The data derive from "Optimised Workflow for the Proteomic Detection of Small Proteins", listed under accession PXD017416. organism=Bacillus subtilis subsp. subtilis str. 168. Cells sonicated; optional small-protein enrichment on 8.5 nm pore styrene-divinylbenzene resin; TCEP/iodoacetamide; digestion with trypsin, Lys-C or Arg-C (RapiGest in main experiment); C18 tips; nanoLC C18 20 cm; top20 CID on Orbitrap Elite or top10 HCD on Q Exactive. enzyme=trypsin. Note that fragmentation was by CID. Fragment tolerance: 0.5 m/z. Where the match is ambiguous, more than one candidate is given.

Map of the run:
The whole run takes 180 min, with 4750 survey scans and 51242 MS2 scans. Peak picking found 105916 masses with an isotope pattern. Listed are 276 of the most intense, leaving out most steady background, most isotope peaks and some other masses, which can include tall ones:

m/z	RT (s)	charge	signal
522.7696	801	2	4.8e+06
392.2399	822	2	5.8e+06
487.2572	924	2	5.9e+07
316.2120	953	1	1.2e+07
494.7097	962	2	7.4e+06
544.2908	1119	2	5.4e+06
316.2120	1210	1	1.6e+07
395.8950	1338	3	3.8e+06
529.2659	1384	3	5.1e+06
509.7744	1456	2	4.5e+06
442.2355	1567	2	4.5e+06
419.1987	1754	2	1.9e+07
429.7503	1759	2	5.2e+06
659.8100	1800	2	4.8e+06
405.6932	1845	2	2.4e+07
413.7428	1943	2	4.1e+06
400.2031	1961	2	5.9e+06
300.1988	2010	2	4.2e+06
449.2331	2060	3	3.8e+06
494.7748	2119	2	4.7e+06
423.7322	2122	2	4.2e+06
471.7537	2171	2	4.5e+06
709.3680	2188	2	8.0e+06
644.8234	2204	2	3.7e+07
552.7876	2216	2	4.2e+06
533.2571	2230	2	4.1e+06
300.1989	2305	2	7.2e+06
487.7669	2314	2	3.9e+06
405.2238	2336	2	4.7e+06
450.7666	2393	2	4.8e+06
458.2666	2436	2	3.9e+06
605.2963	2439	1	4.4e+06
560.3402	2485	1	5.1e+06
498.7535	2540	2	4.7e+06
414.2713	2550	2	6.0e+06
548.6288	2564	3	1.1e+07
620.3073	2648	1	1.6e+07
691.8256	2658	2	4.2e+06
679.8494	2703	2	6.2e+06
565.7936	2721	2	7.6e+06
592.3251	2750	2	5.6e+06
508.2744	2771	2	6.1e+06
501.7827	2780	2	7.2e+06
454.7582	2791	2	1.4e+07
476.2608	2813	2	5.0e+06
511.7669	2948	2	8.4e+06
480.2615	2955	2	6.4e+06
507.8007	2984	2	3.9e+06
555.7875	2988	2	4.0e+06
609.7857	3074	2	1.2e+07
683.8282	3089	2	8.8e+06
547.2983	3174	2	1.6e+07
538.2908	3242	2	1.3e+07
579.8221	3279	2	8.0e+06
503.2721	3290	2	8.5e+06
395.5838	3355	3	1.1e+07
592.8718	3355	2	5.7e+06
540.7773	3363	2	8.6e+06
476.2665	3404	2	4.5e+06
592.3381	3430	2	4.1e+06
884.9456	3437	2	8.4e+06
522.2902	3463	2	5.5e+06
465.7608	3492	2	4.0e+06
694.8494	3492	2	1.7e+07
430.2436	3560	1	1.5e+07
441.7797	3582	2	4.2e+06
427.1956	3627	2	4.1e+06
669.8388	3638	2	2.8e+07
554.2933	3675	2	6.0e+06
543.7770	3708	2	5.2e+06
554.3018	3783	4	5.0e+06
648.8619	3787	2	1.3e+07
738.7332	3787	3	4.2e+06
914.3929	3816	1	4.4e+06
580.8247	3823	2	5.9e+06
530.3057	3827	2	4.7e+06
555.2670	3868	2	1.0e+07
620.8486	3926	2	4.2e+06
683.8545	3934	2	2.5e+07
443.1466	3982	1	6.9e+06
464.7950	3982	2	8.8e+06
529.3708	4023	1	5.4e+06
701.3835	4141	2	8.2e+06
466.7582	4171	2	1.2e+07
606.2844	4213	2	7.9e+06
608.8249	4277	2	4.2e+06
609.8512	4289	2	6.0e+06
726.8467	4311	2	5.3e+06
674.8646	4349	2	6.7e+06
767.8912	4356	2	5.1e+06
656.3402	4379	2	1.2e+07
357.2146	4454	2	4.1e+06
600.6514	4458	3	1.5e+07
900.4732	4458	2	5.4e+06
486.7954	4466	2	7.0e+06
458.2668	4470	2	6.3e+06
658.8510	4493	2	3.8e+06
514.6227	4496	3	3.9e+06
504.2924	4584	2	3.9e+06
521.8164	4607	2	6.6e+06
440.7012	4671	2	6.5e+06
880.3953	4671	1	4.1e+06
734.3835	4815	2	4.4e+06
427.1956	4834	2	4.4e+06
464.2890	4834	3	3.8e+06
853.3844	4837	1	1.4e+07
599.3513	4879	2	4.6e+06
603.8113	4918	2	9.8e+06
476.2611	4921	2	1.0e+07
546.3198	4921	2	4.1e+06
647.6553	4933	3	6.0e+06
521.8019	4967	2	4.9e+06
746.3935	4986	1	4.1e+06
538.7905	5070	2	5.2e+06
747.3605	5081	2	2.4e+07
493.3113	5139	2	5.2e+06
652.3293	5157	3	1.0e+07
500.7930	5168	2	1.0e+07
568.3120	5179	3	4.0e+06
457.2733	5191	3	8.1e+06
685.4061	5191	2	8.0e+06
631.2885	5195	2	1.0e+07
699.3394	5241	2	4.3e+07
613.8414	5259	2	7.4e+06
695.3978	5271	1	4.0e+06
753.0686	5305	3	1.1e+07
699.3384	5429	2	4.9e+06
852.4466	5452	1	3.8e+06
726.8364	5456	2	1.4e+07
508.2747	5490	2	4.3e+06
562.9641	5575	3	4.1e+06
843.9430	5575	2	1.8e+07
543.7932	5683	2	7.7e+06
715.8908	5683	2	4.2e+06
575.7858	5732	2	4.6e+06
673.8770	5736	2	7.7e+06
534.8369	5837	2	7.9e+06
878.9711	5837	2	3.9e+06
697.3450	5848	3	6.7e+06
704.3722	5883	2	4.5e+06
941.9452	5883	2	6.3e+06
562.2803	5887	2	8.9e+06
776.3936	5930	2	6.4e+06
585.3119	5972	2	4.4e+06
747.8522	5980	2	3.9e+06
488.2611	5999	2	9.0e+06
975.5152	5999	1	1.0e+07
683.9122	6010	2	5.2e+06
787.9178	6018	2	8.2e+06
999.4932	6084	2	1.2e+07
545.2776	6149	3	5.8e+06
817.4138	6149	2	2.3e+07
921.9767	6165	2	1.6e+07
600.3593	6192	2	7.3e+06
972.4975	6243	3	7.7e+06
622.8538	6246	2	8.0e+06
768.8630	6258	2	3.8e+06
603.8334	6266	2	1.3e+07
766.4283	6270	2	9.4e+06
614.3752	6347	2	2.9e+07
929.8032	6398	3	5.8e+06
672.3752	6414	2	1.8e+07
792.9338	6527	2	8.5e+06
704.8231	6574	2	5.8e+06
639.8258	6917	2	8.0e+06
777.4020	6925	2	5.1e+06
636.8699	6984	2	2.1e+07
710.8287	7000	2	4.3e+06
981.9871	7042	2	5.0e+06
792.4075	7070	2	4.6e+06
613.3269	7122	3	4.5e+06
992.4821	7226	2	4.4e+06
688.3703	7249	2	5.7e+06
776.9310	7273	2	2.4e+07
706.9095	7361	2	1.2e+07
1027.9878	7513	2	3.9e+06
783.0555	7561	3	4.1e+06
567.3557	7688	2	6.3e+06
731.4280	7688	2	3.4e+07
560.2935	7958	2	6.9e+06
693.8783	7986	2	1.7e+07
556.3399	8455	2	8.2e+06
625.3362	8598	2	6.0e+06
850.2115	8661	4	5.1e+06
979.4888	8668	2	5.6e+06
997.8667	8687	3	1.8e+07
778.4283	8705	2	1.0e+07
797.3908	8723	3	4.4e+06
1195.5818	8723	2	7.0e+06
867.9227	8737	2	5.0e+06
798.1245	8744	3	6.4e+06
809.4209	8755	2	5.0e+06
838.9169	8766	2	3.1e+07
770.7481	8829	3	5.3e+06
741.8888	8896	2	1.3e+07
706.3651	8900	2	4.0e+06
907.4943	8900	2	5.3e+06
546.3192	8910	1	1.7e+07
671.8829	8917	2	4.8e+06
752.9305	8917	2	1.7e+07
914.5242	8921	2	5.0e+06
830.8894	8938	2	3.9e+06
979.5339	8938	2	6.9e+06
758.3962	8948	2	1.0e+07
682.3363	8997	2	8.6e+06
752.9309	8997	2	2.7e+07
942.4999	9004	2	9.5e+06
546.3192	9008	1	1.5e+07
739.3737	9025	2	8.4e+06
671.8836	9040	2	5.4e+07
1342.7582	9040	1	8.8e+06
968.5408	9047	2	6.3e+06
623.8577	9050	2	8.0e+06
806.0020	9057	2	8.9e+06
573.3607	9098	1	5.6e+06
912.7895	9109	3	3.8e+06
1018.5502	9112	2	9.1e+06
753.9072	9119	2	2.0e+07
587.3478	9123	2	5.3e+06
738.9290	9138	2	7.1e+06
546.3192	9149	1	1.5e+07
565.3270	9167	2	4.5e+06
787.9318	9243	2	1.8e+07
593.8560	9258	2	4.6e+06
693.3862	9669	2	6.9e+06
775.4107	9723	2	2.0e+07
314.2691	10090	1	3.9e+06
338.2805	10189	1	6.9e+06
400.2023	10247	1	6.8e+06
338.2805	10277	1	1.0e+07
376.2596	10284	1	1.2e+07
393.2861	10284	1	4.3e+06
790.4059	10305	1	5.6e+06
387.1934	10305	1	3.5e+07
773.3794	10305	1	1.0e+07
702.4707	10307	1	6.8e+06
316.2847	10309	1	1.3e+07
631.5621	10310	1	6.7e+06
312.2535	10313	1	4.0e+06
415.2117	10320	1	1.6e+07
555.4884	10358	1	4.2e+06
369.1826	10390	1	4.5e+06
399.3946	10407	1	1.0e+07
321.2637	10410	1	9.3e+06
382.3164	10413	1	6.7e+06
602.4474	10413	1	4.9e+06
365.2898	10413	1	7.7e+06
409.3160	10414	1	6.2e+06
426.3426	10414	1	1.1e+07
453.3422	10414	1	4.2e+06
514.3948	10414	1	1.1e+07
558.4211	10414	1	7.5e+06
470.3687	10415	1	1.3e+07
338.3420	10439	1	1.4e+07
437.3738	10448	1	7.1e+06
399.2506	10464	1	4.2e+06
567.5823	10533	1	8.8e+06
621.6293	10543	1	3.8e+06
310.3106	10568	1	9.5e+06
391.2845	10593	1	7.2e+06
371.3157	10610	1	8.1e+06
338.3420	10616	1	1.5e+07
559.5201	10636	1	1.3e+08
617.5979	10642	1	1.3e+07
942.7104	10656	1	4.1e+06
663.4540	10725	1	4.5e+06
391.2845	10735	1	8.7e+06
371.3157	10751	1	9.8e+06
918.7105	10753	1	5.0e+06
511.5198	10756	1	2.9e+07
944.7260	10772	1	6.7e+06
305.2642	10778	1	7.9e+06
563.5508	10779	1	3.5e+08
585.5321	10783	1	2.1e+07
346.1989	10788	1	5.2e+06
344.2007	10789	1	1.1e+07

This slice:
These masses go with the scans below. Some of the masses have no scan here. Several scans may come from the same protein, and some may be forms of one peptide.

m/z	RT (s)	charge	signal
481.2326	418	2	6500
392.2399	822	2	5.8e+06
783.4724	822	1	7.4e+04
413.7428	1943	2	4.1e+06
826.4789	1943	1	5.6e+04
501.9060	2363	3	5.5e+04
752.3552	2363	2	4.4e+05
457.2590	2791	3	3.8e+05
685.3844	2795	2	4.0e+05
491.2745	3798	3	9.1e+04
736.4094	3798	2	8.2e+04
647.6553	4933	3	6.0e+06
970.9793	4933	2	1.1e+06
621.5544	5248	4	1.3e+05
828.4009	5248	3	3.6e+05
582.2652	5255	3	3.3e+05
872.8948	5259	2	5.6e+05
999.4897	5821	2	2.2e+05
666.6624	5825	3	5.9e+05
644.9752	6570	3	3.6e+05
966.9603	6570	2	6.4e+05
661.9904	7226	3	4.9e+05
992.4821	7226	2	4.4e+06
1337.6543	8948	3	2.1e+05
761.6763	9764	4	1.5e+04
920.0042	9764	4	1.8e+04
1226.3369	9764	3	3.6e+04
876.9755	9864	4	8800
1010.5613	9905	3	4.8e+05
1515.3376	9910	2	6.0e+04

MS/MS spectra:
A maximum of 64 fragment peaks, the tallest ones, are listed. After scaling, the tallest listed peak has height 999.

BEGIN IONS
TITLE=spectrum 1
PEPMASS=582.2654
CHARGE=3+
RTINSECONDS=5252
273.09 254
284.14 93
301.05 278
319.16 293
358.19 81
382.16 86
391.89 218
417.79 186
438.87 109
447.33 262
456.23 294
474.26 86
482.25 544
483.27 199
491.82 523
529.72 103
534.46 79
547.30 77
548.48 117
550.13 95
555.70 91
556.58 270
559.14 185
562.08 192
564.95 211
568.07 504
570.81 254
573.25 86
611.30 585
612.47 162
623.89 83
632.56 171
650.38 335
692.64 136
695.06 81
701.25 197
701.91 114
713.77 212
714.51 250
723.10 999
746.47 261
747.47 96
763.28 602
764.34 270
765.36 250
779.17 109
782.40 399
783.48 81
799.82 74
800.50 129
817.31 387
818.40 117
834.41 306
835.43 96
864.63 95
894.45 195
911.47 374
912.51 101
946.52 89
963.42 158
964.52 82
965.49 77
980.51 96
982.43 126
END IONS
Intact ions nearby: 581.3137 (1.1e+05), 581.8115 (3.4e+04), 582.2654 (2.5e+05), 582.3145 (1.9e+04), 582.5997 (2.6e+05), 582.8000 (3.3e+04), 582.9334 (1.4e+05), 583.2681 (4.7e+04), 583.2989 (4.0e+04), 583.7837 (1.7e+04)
Assignment: NWGYELAEK(+43.01)EYGDK
Confidence in the match: 0.90
Not ruled out: none found
From: Isocitrate dehydrogenase [NADP] (icd, P39126)
Peaks accounted for:
ion	m/z
b2-NH3	284.14
b2	301.05
y3	319.16
b3	358.19
y6(2+)	391.89
b7(2+)	417.79
y7(2+)	456.23
y4	482.25
y4 M+1	483.27
y8(2+)	491.82
y9(2+)	548.48
b9(2+)	568.07
y5	611.30
y5 M+1	612.47
b10(2+)	632.56
b5	650.38
b11(2+) or y12-H2O(2+)	713.77
y12(2+)	723.10
b6	763.28
y6	782.40
y6 M+1	783.48
b13(2+)	799.82
b7	834.41
b7 M+1	835.43
y7-NH3	894.45
y7	911.47
y7 M+1	912.51
b8	963.42
b8 M+1	964.52
y8	982.43

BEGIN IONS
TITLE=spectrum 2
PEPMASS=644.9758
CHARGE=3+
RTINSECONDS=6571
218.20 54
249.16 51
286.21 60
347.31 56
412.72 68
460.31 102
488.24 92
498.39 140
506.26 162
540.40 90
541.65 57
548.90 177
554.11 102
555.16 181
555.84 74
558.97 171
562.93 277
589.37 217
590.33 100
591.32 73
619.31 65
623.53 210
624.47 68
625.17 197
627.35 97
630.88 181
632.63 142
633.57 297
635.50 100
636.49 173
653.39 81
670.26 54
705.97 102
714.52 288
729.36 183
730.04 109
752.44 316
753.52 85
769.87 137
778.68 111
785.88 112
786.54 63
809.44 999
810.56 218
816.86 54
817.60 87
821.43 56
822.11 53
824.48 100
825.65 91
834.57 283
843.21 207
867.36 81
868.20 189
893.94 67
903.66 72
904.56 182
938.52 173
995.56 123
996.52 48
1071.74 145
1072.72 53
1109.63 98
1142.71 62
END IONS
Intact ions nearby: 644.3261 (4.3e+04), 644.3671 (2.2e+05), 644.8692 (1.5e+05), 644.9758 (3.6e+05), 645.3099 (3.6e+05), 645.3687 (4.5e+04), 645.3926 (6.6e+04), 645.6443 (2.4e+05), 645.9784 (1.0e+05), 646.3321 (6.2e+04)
Assignment: FTEGAFK(+43.01)NWGYELAEK
Confidence in the match: 0.90
Not ruled out: none found
From: Isocitrate dehydrogenase [NADP] (icd, P39126)
Peaks accounted for:
ion	m/z
b2	249.16
y3	347.31
b7(2+)	412.72
y4	460.31
b5-H2O	488.24
y8(2+)	498.39
b5	506.26
b9(2+)	562.93
y5	589.37
y5 M+1	590.33
b6	653.39
y11(2+)	714.52
y6	752.44
y6 M+1	753.52
y13(2+)	778.68
y7	809.44
y7 M+1	810.56
b7	824.48
y14(2+)	843.21
b8	938.52
y8	995.56
y8 M+1	996.52
y9	1109.63

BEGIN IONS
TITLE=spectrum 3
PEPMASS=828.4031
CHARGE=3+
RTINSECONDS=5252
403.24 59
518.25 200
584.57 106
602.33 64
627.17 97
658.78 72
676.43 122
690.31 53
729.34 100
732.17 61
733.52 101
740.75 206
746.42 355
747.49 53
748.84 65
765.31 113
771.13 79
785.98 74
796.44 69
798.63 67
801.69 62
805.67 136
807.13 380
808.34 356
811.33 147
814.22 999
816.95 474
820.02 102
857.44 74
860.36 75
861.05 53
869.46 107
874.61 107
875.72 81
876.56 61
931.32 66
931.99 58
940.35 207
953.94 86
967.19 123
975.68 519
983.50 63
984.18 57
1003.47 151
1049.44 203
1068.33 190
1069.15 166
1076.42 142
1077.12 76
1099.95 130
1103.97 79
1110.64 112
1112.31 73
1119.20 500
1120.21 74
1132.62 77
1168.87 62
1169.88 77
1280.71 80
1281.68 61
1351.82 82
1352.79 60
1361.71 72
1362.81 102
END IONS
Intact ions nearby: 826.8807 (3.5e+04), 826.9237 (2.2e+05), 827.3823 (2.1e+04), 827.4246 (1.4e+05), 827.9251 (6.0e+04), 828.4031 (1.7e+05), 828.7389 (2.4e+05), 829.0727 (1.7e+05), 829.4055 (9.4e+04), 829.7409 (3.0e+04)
Assignment: VFTWAQYDRIAEEQGK(+43.01)DAANK
Confidence in the match: 0.85
Not ruled out: none found
From: Isocitrate dehydrogenase [NADP] (icd, P39126)
Peaks accounted for:
ion	m/z
y4	403.24
y5	518.25
b9(2+) or y15(3+)	584.57
y11(2+)	602.33
y16(3+)	627.17
y12(2+)	658.78
b11(2+)	676.43
y7-NH3	729.34
b6	733.52
y7	746.42
y7 M+1	747.49
b13-H2O(2+)	796.44
b13(2+)	805.67
y8-NH3	857.44
b14(2+)	869.46
y8	874.61
y16(2+)	940.35
y17(2+)	975.68
y9	1003.47
y18(2+) or b18-NH3(2+)	1068.33
b18(2+)	1076.42
b19(2+)	1112.31
y19(2+)	1119.20
y10	1132.62
b10	1280.71
b10 M+1	1281.68
b11	1351.82
b11 M+1	1352.79

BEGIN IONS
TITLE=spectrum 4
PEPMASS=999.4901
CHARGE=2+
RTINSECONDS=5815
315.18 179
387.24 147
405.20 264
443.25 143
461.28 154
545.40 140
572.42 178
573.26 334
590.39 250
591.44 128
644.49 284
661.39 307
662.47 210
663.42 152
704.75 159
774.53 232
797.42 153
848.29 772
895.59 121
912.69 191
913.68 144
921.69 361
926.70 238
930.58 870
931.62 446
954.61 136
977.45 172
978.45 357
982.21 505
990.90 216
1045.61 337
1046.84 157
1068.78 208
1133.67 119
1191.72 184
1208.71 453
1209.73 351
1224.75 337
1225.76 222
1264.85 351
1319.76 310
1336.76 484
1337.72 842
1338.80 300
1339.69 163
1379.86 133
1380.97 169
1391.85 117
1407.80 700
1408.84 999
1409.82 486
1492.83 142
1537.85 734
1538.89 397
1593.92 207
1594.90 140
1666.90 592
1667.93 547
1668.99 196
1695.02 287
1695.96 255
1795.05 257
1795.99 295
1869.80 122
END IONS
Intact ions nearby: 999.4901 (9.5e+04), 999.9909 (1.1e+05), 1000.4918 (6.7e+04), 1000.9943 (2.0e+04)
Assignment: (+57.02)-VFTWAQYDRIAEEQGK
Confidence in the match: 0.90
Not ruled out: none found
From: Isocitrate dehydrogenase [NADP] (icd, P39126)
Peaks accounted for:
ion	m/z
y3-NH3	315.18
b3-H2O	387.24
b3	405.20
y4-H2O	443.25
y4	461.28
y5-H2O	572.42
y5	590.39
b4	591.44
b5-H2O or y6-NH3	644.49
y6	661.39
b5	662.47
y12(2+)	704.75
y7	774.53
y13(2+)	797.42
y14(2+)	848.29
y15-H2O(2+) or y8-H2O	912.69
y15(2+)	921.69
b15(2+)	926.70
y8	930.58
y8 M+1	931.62
prec-H2O(2+)	990.90
y9	1045.61
y10-NH3	1191.72
y10	1208.71
y10 M+1	1209.73
b9	1224.75
b9 M+1	1225.76
b10-H2O or y11-NH3	1319.76
y11	1336.76
b10	1337.72
b10 M+1	1338.80
b11-NH3	1391.85
y12	1407.80
b11	1408.84
b11 M+1	1409.82
b12	1537.85
b12 M+1	1538.89
y13	1593.92
y13 M+1	1594.90
b13	1666.90
b13 M+1	1667.93
y14	1695.02
y14 M+1	1695.96
b14	1795.05
b14 M+1	1795.99

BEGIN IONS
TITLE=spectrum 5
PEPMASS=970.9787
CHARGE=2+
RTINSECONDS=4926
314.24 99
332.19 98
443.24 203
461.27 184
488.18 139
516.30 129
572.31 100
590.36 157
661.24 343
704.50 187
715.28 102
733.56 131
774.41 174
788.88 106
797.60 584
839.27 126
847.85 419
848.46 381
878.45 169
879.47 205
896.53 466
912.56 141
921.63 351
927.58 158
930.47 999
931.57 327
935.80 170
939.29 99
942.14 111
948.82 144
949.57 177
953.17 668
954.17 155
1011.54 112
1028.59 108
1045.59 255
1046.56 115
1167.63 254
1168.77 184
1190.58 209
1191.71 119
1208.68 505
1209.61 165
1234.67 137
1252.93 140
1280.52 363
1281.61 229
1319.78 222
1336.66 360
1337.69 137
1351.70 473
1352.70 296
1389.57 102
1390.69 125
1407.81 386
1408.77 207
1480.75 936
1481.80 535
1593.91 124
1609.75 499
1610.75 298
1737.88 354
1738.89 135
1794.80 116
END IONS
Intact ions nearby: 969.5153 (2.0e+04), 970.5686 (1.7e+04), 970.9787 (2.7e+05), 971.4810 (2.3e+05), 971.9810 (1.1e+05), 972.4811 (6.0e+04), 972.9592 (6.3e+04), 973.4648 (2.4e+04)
Relative to scan 4, this peptide measures about 57.02 Da lighter. Recurring here: scan 4's y10, y11, y12, y12(2+), y13, y13(2+), y14(2+) and y15(2+). Moved by the same mass: that scan's b9 to 1167.63, b10 to 1280.52, b11 to 1351.70, b12 to 1480.75, b13 to 1609.75.
Assignment: VFTWAQYDRIAEEQGK
Confidence in the match: 0.99
Not ruled out: none found
From: Isocitrate dehydrogenase [NADP] (icd, P39126)
Peaks accounted for:
ion	m/z
y3-H2O	314.24
y3	332.19
y4-H2O	443.24
y4	461.27
b4-H2O	516.30
y5-H2O	572.31
y5	590.36
y6	661.24
y12(2+)	704.50
b6-H2O	715.28
y7	774.41
y13(2+)	797.60
y14(2+)	847.85
b7-H2O	878.45
b7-NH3	879.47
b7	896.53
y8-H2O or y15-H2O(2+)	912.56
y15(2+)	921.63
y8	930.47
y8 M+1	931.57
b8	1011.54
y9-NH3	1028.59
y9	1045.59
y9 M+1	1046.56
b9	1167.63
b9 M+1	1168.77
y10-H2O	1190.58
y10-H2O M+1	1191.71
y10	1208.68
y10 M+1	1209.61
b10	1280.52
b10 M+1	1281.61
y11	1336.66
y11 M+1	1337.69
b11	1351.70
b11 M+1	1352.70
y12-NH3	1390.69
y12	1407.81
y12 M+1	1408.77
b12	1480.75
b12 M+1	1481.80
y13	1593.91
b13	1609.75
b13 M+1	1610.75
b14	1737.88
b14 M+1	1738.89
b15	1794.80

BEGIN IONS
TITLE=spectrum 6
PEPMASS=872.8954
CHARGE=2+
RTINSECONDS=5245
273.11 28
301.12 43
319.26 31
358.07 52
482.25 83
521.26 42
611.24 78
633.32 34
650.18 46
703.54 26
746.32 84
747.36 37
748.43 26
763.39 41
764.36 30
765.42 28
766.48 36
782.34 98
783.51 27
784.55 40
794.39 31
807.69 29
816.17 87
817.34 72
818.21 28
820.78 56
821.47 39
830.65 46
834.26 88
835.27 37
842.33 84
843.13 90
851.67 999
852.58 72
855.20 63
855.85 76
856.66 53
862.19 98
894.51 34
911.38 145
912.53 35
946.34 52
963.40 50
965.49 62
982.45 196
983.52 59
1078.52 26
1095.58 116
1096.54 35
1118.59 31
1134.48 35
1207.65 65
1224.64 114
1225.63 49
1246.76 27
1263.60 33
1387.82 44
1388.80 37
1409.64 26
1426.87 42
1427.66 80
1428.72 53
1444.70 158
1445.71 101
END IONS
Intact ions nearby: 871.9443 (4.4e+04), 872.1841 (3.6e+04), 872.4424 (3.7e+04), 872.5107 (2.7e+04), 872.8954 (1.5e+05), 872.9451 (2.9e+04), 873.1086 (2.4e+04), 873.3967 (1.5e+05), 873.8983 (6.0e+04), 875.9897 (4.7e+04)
The same neutral mass as scan 1, in a different charge state and at about the same time. Recurring here: scan 1's b7, b8, y3, y4, y5, y6, y7 and y8.
Assignment: NWGYELAEK(+43.01)EYGDK
Confidence in the match: 0.90
Not ruled out: none found
From: Isocitrate dehydrogenase [NADP] (icd, P39126)
Peaks accounted for:
ion	m/z
a2	273.11
y3	319.26
b3	358.07
y4	482.25
b4	521.26
y5	611.24
b5-NH3	633.32
b5	650.18
b6-NH3	746.32
b6-NH3 M+1	747.36
b6	763.39
y6	782.34
y6 M+1	783.51
y13(2+)	816.17
b7	834.26
b7 M+1	835.27
y7	911.38
y7 M+1	912.53
b8-NH3	946.34
b8	963.40
y8-NH3	965.49
y8	982.45
y8 M+1	983.52
y9-NH3	1078.52
y9	1095.58
y9 M+1	1096.54
b9	1134.48
y10-NH3	1207.65
y10	1224.64
y10 M+1	1225.63
b10	1263.60
b11-NH3	1409.64
y12-NH3	1427.66
y12-NH3 M+1	1428.72
y12	1444.70
y12 M+1	1445.71

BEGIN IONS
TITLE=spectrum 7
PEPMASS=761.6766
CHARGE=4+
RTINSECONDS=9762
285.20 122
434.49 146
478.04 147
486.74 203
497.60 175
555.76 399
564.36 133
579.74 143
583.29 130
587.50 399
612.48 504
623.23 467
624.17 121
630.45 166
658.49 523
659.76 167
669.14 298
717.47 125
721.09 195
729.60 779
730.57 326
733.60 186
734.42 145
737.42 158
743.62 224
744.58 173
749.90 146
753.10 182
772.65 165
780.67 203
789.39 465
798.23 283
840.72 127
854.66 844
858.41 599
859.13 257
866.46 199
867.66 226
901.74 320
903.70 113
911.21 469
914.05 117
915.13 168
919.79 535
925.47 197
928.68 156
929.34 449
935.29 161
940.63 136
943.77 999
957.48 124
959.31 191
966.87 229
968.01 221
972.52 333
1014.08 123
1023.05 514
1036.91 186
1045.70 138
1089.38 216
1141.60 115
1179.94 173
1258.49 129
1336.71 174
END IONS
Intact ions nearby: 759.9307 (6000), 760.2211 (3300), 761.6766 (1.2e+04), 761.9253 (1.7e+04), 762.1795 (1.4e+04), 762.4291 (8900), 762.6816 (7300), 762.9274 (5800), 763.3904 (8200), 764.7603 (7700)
Assignment: no reliable match

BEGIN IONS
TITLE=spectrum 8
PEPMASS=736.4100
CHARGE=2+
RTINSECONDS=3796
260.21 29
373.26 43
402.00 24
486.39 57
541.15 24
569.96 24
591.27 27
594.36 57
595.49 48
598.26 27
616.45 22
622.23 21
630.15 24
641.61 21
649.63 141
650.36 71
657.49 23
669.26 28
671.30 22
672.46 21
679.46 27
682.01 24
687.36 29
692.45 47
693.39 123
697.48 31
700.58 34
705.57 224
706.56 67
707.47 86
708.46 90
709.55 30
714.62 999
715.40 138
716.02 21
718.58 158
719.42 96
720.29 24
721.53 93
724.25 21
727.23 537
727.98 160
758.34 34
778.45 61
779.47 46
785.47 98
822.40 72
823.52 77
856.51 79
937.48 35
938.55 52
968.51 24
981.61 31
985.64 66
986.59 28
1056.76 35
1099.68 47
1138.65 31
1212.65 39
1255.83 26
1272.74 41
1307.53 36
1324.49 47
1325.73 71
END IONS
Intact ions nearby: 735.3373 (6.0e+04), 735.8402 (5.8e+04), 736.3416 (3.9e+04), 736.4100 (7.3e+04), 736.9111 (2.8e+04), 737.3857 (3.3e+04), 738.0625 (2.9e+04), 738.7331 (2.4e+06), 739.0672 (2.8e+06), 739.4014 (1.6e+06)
Assignment: AQSEAEAAGK(+43.01)IIIK
Confidence in the match: 0.90
Not ruled out: none found
From: Isocitrate dehydrogenase [NADP] (icd, P39126)
Peaks accounted for:
ion	m/z
y2	260.21
y3	373.26
y4	486.39
b6-H2O	598.26
y5	657.49
b7-H2O	669.26
b7	687.36
y6-NH3	697.48
y6	714.62
prec-H2O(2+)	727.23
b8	758.34
y7	785.47
y8	856.51
y9	985.64
y10	1056.76
b11	1099.68
b12	1212.65
y12	1272.74
b13	1325.73

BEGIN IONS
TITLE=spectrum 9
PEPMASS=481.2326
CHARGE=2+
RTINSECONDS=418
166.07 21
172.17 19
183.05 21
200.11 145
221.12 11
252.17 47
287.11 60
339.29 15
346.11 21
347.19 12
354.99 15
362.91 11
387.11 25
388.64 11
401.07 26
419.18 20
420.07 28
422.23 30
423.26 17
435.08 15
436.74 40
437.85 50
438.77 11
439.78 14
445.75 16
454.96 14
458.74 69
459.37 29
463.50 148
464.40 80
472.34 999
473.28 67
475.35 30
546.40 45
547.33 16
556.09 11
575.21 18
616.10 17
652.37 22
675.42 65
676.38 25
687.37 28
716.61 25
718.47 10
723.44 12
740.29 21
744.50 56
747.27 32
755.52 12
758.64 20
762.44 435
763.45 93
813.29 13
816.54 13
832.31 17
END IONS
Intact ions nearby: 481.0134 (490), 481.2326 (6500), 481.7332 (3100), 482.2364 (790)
Relative to scan 8, this peptide measures about 510.35 Da lighter. Shared peaks include scan 8's b7. Moved by the same mass: that scan's y9 to 475.35 (y5 here), y10 to 546.40 (y6 here), y12 to 762.44 (y8 here).
Assignment: AQSEAEAAGK
Confidence in the match: 0.99
Not ruled out: none found
From: Isocitrate dehydrogenase [NADP] (icd, P39126)
Peaks accounted for:
ion	m/z
b2	200.11
b3	287.11
a5	459.37
prec-H2O(2+)	472.34
y5	475.35
y6	546.40
y6 M+1	547.33
y7	675.42
y7 M+1	676.38
b7	687.37
b8-H2O	740.29
y8-H2O	744.50
y8	762.44
y8 M+1	763.45

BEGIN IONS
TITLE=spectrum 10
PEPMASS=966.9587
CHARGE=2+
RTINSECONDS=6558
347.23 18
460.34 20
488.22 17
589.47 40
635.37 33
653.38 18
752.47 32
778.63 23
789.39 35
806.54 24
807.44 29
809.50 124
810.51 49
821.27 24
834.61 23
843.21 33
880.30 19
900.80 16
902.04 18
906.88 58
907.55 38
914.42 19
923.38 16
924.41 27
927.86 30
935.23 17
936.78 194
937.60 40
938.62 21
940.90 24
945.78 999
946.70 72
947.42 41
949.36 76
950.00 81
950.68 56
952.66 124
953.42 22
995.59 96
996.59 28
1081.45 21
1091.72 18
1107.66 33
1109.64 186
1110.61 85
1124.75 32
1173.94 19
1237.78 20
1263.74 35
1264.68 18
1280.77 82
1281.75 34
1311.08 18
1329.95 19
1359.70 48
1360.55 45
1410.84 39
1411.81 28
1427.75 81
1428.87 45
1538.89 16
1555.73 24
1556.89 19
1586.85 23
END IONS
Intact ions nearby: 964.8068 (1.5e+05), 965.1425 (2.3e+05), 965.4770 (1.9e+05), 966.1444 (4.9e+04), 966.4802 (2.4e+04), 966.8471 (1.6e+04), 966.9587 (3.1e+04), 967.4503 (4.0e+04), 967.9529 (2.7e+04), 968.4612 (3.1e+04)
Same neutral mass as scan 2, in a different charge state and at about the same time. The peaks in common include that scan's y4, y5, y6, y7, y8, y9, y13(2+) and y14(2+).
Assignment: FTEGAFK(+43.01)NWGYELAEK
Confidence in the match: 0.90
Not ruled out: none found
From: Isocitrate dehydrogenase [NADP] (icd, P39126)
Peaks accounted for:
ion	m/z
y4	460.34
y5	589.47
b6-H2O	635.37
b6	653.38
y6	752.47
y13(2+)	778.63
b7-H2O	806.54
b7-NH3	807.44
y7	809.50
y7 M+1	810.51
y14(2+)	843.21
y8	995.59
y8 M+1	996.59
b9-NH3	1107.66
y9	1109.64
y9 M+1	1110.61
b9	1124.75
y10-NH3	1263.74
y10-NH3 M+1	1264.68
y10	1280.77
y10 M+1	1281.75
y11-NH3	1410.84
y11-NH3 M+1	1411.81
y11	1427.75
y11 M+1	1428.87
y13	1555.73
y13 M+1	1556.89
b13	1586.85

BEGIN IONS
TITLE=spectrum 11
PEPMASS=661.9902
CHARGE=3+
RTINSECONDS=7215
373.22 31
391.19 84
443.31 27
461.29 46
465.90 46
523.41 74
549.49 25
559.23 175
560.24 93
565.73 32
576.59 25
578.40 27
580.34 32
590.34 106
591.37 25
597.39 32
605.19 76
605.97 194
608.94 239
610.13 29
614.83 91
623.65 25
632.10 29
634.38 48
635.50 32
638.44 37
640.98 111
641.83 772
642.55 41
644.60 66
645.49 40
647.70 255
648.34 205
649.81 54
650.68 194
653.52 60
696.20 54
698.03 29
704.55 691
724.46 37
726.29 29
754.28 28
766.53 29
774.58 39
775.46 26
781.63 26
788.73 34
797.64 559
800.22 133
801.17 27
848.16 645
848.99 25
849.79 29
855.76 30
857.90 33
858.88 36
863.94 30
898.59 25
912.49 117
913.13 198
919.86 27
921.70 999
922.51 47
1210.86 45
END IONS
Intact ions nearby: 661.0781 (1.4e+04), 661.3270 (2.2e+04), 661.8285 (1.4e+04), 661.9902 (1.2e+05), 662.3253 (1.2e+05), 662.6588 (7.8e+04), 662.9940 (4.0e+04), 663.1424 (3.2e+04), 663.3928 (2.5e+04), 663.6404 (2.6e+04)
Relative to scan 4, this peptide measures about 14.02 Da lighter. Recurring here: scan 4's y4, y5, y12(2+), y13(2+), y14(2+) and y15(2+). Moved by the same mass: that scan's b3 to 391.19, b5 to 648.34.
Assignment: (+43.01)-VFTWAQYDRIAEEQGK
Confidence in the match: 0.90
Not ruled out: none found
From: Isocitrate dehydrogenase [NADP] (icd, P39126)
Peaks accounted for:
ion	m/z
b3-H2O	373.22
b3	391.19
y4-H2O	443.31
y4	461.29
y8(2+)	465.90
y9(2+)	523.41
b4-H2O	559.23
y5	590.34
y5 M+1	591.37
b9(2+)	605.97
y15(3+)	614.83
b5	648.34
b11(2+)	698.03
y12(2+)	704.55
y13(2+)	797.64
y14(2+)	848.16
y15-H2O(2+) or y8-H2O	912.49
y15(2+)	921.70

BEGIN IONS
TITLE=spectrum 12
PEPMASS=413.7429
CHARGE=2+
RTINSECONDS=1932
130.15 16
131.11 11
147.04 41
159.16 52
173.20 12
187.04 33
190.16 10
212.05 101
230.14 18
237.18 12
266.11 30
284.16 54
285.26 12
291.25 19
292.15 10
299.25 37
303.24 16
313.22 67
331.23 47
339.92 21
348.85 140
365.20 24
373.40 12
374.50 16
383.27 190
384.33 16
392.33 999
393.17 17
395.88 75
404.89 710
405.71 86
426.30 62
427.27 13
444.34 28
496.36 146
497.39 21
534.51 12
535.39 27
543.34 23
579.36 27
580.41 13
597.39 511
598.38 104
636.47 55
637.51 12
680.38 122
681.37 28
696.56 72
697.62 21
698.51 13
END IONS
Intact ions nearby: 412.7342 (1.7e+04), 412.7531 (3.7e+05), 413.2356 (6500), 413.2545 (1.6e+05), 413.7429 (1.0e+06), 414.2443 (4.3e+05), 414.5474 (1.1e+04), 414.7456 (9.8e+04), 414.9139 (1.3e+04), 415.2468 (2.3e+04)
Assignment: (+43.01)-SVTLVHK
Confidence in the match: 0.85
Not ruled out: none found
From: Isocitrate dehydrogenase [NADP] (icd, P39126)
Peaks accounted for:
ion	m/z
y1	147.04
b2-H2O	212.05
y2-H2O	266.11
y2	284.16
y5(2+)	299.25
b3-H2O	313.22
b3	331.23
y6(2+)	348.85
y3-H2O	365.20
y3	383.27
y3 M+1	384.33
prec-H2O(2+)	404.89
b4-H2O	426.30
b4-H2O M+1	427.27
b4	444.34
y4	496.36
y4 M+1	497.39
b5	543.34
y5-H2O	579.36
y5	597.39
y5 M+1	598.38
b6	680.38
b6 M+1	681.37
y6	696.56
y6 M+1	697.62

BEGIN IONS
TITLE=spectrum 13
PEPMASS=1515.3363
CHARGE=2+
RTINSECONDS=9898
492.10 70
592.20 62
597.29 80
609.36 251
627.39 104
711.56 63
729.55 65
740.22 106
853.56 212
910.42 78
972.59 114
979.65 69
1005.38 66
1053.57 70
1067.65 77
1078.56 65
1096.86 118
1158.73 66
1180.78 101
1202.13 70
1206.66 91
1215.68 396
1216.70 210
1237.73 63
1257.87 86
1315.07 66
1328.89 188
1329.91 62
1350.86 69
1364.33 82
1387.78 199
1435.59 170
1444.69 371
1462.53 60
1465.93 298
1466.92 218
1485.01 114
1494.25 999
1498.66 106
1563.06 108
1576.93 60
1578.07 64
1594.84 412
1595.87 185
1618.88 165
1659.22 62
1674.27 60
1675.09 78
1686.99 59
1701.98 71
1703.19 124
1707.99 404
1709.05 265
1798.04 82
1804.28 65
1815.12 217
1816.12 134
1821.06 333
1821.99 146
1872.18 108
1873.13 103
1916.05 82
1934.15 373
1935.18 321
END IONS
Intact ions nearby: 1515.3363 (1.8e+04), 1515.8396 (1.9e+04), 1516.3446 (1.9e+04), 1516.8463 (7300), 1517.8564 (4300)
Assignment: (+43.01)-VNPSSVILSGVLLLEHLGWNEAADLVIK
Confidence in the match: 0.75
Not ruled out: none found
From: Isocitrate dehydrogenase [NADP] (icd, P39126), if the peptide is right
Peaks accounted for:
ion	m/z
b6-H2O	609.36
b6	627.39
y7-H2O	711.56
y7	729.55
b8	853.56
y9	972.59
b10-H2O	979.65
b11-H2O	1078.56
b11	1096.86
y10	1158.73
y22(2+)	1202.13
y11	1215.68
y11 M+1	1216.70
y12	1328.89
y12 M+1	1329.91
y27-H2O(2+)	1435.59
y27(2+)	1444.69
y13	1465.93
y13 M+1	1466.92
y14-H2O	1576.93
y14-H2O M+1	1578.07
y14	1594.84
y14 M+1	1595.87
b16	1701.98
y15	1707.99
y15 M+1	1709.05
b17-NH3	1798.04
b17	1815.12
b17 M+1	1816.12
y16	1821.06
y16 M+1	1821.99
b18	1872.18
b18 M+1	1873.13
y17-H2O	1916.05
y17	1934.15
y17 M+1	1935.18

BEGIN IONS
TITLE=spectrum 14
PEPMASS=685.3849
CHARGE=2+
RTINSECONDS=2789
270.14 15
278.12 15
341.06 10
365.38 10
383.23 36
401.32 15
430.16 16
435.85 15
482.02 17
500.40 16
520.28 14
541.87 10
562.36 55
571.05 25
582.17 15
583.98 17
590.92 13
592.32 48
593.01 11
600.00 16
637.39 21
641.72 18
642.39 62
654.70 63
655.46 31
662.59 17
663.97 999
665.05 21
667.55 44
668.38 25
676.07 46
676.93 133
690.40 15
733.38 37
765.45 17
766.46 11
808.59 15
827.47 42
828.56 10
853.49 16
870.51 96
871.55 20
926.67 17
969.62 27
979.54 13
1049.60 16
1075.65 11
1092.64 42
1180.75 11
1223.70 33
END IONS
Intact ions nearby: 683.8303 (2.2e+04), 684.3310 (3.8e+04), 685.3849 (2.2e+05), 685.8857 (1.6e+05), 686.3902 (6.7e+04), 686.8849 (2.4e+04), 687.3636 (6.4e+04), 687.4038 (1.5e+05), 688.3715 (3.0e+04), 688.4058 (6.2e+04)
Assignment: SVTLVHK(+43.01)GNIMK
Confidence in the match: 0.90
Not ruled out: none found
From: Isocitrate dehydrogenase [NADP] (icd, P39126)
Peaks accounted for:
ion	m/z
b4-H2O	383.23
y5	562.36
y10(2+)	592.32
b6	637.39
y6	733.38
y7	870.51
y7 M+1	871.55
y8	969.62
b10	1092.64
b11	1223.70

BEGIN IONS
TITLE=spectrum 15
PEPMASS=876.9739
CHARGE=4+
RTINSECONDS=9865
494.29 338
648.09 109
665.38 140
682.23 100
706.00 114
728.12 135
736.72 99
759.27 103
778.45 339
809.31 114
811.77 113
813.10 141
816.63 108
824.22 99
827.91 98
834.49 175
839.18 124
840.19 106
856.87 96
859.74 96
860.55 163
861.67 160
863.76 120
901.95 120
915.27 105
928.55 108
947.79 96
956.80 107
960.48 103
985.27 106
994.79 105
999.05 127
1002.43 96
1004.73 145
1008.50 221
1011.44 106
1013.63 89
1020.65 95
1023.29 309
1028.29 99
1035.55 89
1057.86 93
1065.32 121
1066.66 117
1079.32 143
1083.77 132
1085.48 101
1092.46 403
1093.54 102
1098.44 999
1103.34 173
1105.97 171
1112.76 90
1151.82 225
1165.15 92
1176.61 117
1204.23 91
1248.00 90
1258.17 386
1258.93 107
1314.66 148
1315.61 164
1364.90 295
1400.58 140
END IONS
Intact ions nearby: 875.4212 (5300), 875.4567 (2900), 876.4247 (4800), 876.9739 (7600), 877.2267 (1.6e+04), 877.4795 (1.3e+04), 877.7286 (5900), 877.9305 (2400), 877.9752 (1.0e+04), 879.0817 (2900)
Assignment: VNPSSVILSGVLLLEHLGWNEAADLVIK(+43.01)SMEK
Confidence in the match: 0.40
Not ruled out: none found
From: Isocitrate dehydrogenase [NADP] (icd, P39126), if the peptide is right
Peaks accounted for:
ion	m/z
y4	494.29
y5	665.38
y6	778.45
y14(2+)	839.18
y7-NH3	860.55
b18(2+) or y16-H2O(2+)	915.27
b19(2+)	1008.50
b11-H2O	1035.55
b20(2+)	1065.32
b22(2+)	1165.15
y10	1176.61
b24(2+)	1258.17
b25(2+)	1314.66

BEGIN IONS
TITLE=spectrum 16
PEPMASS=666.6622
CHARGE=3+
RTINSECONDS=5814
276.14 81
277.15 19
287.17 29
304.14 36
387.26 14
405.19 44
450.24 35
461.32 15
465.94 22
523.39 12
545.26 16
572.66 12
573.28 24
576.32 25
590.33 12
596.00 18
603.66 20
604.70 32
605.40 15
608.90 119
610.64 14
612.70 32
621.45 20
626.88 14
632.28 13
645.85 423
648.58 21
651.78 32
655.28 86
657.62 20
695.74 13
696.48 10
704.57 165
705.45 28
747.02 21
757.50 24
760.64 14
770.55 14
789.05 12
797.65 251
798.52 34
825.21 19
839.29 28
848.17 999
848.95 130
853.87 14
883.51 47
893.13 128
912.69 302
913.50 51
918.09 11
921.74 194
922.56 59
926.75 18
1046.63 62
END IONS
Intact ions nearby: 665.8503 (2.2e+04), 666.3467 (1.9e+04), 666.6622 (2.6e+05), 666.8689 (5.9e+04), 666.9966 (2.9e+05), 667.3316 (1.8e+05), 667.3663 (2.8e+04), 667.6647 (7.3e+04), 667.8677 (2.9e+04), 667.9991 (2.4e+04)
Same neutral mass as scan 4, at another charge and at about the same time. Recurring here: that scan's b3, y12(2+), y13(2+), y14(2+) and y15(2+).
Assignment: (+57.02)-VFTWAQYDRIAEEQGK
Confidence in the match: 0.85
Not ruled out: none found
From: Isocitrate dehydrogenase [NADP] (icd, P39126)
Peaks accounted for:
ion	m/z
a2	276.14
b2	304.14
b3	405.19
y8(2+)	465.94
y10(2+)	604.70
y15-H2O(3+)	608.90
b9(2+)	612.70
y12(2+)	704.57
y13(2+)	797.65
y14(2+)	848.17
y15-H2O(2+)	912.69
y15(2+)	921.74

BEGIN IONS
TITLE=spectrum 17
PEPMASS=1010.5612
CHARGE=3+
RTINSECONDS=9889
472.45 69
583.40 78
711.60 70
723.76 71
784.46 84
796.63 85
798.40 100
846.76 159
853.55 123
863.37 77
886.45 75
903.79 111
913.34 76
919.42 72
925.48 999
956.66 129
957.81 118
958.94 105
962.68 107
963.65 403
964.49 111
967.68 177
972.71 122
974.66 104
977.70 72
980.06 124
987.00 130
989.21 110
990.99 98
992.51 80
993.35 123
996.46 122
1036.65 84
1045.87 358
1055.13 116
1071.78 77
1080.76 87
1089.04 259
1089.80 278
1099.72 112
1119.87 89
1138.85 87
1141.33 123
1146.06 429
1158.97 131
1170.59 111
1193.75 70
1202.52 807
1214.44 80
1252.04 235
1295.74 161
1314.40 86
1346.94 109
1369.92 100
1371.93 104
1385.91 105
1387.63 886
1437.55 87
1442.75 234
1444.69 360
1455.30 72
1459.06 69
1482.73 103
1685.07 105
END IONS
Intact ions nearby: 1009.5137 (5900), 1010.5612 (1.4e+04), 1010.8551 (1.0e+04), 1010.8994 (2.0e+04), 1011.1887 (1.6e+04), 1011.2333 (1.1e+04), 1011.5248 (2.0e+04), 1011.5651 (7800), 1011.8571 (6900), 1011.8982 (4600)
Assignment: (+43.01)-VNPSSVILSGVLLLEHLGWNEAADLVIK
Confidence in the match: 0.70
Not ruled out: none found
From: Isocitrate dehydrogenase [NADP] (icd, P39126), if the peptide is right
Peaks accounted for:
ion	m/z
y4	472.45
y7-H2O	711.60
y14(2+)	798.40
b8	853.55
y26-H2O(3+)	919.42
y26(3+)	925.48
y27(3+)	963.65
y17(2+)	967.68
y9	972.71
y19(2+)	1045.87
y20(2+)	1089.04
y21(2+)	1146.06
y10	1158.97
y22(2+)	1202.52
y23(2+)	1252.04
b26(2+)	1385.91
y26(2+)	1387.63
b27(2+)	1442.75
y27(2+)	1444.69

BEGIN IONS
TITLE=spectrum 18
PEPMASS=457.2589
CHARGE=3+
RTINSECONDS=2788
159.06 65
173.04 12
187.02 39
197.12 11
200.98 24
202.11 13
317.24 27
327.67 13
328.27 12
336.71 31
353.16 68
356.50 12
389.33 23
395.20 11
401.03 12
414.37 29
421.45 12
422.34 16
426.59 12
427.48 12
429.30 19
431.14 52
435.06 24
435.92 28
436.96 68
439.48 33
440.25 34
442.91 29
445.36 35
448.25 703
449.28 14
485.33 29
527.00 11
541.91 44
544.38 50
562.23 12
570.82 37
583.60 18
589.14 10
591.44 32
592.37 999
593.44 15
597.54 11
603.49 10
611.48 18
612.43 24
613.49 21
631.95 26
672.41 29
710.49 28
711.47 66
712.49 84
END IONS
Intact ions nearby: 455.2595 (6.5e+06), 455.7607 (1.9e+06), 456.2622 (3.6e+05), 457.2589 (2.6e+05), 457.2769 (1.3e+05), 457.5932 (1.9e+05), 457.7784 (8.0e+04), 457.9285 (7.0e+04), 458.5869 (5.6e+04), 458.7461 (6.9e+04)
Assignment: SVTLVHK(+43.01)GNIMK
Confidence in the match: 0.75
Not ruled out: none found
From: Isocitrate dehydrogenase [NADP] (icd, P39126), if the peptide is right
Peaks accounted for:
ion	m/z
a2	159.06
b2	187.02
y7(2+)	435.92
y8(2+)	485.33
y9(2+)	541.91
y10(2+)	592.37
b11(2+)	612.43

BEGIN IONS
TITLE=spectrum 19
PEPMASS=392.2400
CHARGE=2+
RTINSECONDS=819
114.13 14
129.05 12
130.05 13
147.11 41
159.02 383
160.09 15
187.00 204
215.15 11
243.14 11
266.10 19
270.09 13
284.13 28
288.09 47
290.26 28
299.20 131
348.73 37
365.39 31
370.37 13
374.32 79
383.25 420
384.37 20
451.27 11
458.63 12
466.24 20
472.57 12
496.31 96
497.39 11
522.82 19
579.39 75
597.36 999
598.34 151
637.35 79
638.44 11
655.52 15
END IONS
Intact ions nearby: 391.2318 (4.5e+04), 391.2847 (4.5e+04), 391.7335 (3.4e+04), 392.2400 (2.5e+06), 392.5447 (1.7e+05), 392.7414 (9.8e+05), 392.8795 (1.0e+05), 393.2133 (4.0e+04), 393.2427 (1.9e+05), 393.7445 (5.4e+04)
Compared with scan 12, this peptide measures about 43.01 Da lighter. The peaks in common include that scan's y1, y2, y4, y5, y5(2+) and y6(2+). Shifted by that mass: that scan's b3 to 288.09, b6 to 637.35.
Assignment: SVTLVHK
Confidence in the match: 0.99
Not ruled out: none found
From: Isocitrate dehydrogenase [NADP] (icd, P39126)
Peaks accounted for:
ion	m/z
y1	147.11
a2	159.02
b2	187.00
y2	284.13
b3	288.09
y5-H2O(2+)	290.26
y5(2+)	299.20
y6(2+)	348.73
y4	496.31
y4 M+1	497.39
y5-H2O	579.39
y5	597.36
y5 M+1	598.34
b6	637.35
b6 M+1	638.44

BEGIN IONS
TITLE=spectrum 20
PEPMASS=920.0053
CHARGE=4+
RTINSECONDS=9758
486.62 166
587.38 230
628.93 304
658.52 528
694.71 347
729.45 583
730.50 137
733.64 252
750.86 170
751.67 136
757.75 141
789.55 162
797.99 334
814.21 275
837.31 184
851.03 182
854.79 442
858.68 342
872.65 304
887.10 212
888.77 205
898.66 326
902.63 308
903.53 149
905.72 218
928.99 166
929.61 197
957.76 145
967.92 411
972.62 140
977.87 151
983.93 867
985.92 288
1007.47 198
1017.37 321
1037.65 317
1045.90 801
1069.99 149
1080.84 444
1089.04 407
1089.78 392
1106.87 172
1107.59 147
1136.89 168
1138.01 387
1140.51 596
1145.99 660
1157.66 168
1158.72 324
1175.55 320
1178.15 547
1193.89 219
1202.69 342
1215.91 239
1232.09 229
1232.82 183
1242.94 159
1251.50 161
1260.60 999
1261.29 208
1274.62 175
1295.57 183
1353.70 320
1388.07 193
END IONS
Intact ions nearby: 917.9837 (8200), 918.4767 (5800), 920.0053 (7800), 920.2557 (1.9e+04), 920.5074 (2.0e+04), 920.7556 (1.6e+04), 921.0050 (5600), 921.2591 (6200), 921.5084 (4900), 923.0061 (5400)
Assignment: (+43.01)-YAGLDKVNPSSVILSGVLLLEHLGWNEAADLVIK
Confidence in the match: 0.50
Not ruled out: YAGLDK(+43.01)VNPSSVILSGVLLLEHLGWNEAADLVIK - 0.35
From: Isocitrate dehydrogenase [NADP] (icd, P39126)
Peaks accounted for, assuming the first:
ion	m/z
y5	587.38
y6	658.52
b13(2+)	694.71
y7	729.45
y7 M+1	730.50
y13(2+)	733.64
y14(2+)	797.99
y15(2+)	854.79
y8	858.68
b17(2+)	872.65
b18(2+)	928.99
y17(2+)	967.92
y9	972.62
b27(3+)	983.93
b19(2+)	985.92
b28(3+)	1007.47
y18(2+)	1017.37
y19(2+)	1045.90
y20(2+)	1089.04
b21(2+)	1106.87
y21-H2O(2+)	1136.89
y21(2+)	1145.99
b11-H2O	1157.66
y10	1158.72
b22(2+) or b11	1175.55
y22(2+)	1202.69
y11	1215.91
b23(2+)	1232.09
y23-H2O(2+)	1242.94
b24(2+)	1260.60
b12	1274.62
y24(2+)	1295.57
b25(2+)	1353.70

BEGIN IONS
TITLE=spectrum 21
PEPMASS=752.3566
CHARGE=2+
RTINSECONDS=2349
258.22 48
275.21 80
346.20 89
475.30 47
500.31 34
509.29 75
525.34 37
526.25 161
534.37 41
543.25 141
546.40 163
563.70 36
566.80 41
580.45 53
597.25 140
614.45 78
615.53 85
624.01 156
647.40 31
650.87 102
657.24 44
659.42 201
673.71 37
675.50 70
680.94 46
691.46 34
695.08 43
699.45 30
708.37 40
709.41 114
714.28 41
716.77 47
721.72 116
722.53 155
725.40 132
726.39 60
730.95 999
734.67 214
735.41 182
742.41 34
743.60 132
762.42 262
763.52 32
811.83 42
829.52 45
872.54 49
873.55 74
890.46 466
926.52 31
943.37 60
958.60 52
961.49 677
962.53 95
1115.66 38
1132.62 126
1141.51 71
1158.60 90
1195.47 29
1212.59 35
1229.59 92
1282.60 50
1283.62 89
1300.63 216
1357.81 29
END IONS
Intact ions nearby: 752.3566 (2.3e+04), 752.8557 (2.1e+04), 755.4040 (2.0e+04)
Against scan 9, the neutral mass is about 542.25 Da heavier. The peaks in common include that scan's y5, y6, y7 and y8. Moved by the same mass: that scan's b2 to 742.41 (b7 here), b3 to 829.52 (b8 here), b7 to 1229.59 (b12 here).
Assignment: DAANK(+43.01)AQSEAEAAGK
Confidence in the match: 0.90
Not ruled out: none found
From: Isocitrate dehydrogenase [NADP] (icd, P39126)
Peaks accounted for:
ion	m/z
y3	275.21
y4	346.20
y5	475.30
b5-H2O	525.34
b5-NH3	526.25
b5	543.25
y6	546.40
y11(2+)	566.80
b6-NH3	597.25
b6	614.45
y12(2+)	624.01
y13(2+)	659.42
y7	675.50
y14(2+)	695.08
b7-NH3	725.40
b7-NH3 M+1	726.39
b7	742.41
prec-H2O(2+)	743.60
y8	762.42
y8 M+1	763.52
b8	829.52
y9-H2O	872.54
y9	890.46
b9	958.60
y10	961.49
y10 M+1	962.53
y11-NH3	1115.66
y11	1132.62
b11-NH3	1141.51
b11	1158.60
b12-NH3	1212.59
b12	1229.59
b13-H2O	1282.60
b13-NH3	1283.62
b13	1300.63

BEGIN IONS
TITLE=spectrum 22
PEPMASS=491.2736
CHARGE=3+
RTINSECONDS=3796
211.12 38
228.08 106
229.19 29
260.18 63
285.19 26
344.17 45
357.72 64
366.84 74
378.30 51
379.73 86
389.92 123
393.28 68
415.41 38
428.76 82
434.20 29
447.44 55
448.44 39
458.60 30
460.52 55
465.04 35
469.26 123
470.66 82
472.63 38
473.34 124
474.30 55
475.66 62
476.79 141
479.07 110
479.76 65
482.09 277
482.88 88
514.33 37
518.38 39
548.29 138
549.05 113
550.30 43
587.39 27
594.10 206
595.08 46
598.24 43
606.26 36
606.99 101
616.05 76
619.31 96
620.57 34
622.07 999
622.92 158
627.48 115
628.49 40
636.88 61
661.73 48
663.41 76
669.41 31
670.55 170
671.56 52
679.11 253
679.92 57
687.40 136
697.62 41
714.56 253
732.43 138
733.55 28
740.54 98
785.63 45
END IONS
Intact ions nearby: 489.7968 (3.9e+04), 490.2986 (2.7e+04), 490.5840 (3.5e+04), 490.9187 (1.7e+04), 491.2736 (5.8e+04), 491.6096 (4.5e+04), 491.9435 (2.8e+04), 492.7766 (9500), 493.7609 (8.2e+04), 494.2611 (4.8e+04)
Same neutral mass as scan 8, at another charge and at about the same time. The peaks in common include that scan's b7, y2, y6 and y7.
Assignment: AQSEAEAAGK(+43.01)IIIK
Confidence in the match: 0.90
Not ruled out: none found
From: Isocitrate dehydrogenase [NADP] (icd, P39126)
Peaks accounted for:
ion	m/z
y2	260.18
b8(2+)	379.73
y7(2+)	393.28
y8(2+)	428.76
b5-H2O or y4-NH3	469.26
b12(2+)	606.99
y12(2+)	636.88
b7	687.40
y6	714.56
y7	785.63

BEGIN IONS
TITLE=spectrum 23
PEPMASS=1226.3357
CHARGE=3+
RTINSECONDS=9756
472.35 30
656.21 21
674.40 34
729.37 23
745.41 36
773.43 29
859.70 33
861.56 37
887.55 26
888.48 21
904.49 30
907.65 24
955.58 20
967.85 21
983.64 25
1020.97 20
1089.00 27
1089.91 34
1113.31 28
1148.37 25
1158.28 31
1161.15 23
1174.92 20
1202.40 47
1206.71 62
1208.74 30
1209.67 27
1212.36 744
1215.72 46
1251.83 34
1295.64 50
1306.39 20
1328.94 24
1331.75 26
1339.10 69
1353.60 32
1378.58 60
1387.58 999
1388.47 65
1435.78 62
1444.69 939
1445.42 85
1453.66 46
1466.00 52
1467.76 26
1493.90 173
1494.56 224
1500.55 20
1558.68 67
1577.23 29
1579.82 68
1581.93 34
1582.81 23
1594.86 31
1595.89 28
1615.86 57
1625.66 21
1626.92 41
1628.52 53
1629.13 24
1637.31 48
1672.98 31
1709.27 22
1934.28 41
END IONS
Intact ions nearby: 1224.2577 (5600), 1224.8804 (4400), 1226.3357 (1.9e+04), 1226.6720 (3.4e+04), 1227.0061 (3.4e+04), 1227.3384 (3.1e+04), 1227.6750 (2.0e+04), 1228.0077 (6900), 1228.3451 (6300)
Assignment: (+43.01)-YAGLDKVNPSSVILSGVLLLEHLGWNEAADLVIK
Confidence in the match: 0.80
Not ruled out: YAGLDK(+43.01)VNPSSVILSGVLLLEHLGWNEAADLVIK - 0.10
From: Isocitrate dehydrogenase [NADP] (icd, P39126)
Peaks accounted for, assuming the first:
ion	m/z
y4	472.35
b6-NH3	674.40
b7-NH3	773.43
b8	904.49
y17(2+)	967.85
y22(2+)	1202.40
y11	1215.72
y24(2+)	1295.64
y12	1328.94
y25(2+)	1339.10
b25(2+)	1353.60
y26(2+)	1387.58
y27(2+)	1444.69
y28(2+)	1493.90
y14	1594.86
y14 M+1	1595.89
b16-H2O	1626.92
y17	1934.28

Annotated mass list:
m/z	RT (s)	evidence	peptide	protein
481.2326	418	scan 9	AQSEAEAAGK	icd
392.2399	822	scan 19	SVTLVHK	icd
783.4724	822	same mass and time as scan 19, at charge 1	SVTLVHK	icd
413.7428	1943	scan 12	(+43.01)-SVTLVHK	icd
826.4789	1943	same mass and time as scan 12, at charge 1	(+43.01)-SVTLVHK	icd
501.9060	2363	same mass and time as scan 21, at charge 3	DAANK(+43.01)AQSEAEAAGK	icd
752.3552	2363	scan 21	DAANK(+43.01)AQSEAEAAGK	icd
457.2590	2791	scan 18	SVTLVHK(+43.01)GNIMK (uncertain)	icd, if the peptide is right
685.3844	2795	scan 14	SVTLVHK(+43.01)GNIMK	icd
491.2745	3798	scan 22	AQSEAEAAGK(+43.01)IIIK	icd
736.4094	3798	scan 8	AQSEAEAAGK(+43.01)IIIK	icd
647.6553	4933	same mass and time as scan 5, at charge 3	VFTWAQYDRIAEEQGK	icd
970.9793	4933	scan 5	VFTWAQYDRIAEEQGK	icd
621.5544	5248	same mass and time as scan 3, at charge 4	VFTWAQYDRIAEEQGK(+43.01)DAANK	icd
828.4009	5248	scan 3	VFTWAQYDRIAEEQGK(+43.01)DAANK	icd
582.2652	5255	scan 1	NWGYELAEK(+43.01)EYGDK	icd
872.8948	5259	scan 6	NWGYELAEK(+43.01)EYGDK	icd
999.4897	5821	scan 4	(+57.02)-VFTWAQYDRIAEEQGK	icd
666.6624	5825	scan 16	(+57.02)-VFTWAQYDRIAEEQGK	icd
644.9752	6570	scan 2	FTEGAFK(+43.01)NWGYELAEK	icd
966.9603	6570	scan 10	FTEGAFK(+43.01)NWGYELAEK	icd
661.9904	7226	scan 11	(+43.01)-VFTWAQYDRIAEEQGK	icd
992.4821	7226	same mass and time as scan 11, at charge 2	(+43.01)-VFTWAQYDRIAEEQGK	icd
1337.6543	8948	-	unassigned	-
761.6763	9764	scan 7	unassigned	-
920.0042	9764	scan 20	(+43.01)-YAGLDKVNPSSVILSGVLLLEHLGWNEAADLVIK (site uncertain)	icd
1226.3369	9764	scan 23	(+43.01)-YAGLDKVNPSSVILSGVLLLEHLGWNEAADLVIK (site uncertain)	icd
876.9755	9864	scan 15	VNPSSVILSGVLLLEHLGWNEAADLVIK(+43.01)SMEK (only a guess)	icd, if the peptide is right
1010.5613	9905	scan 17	(+43.01)-VNPSSVILSGVLLLEHLGWNEAADLVIK (uncertain)	icd, if the peptide is right
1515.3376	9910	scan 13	(+43.01)-VNPSSVILSGVLLLEHLGWNEAADLVIK (uncertain)	icd, if the peptide is right

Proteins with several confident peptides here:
- Scans 1, 2, 3, 4, 5, 6, 8, 9, 10, 11, 12, 14, 16, 19, 20, 21, 22 and 23: 10 peptides of Isocitrate dehydrogenase [NADP] (icd, P39126). These scans cover residues 215-282 and 351-384 of its 423 residues. Scans 13, 15, 17 and 18 may belong here too.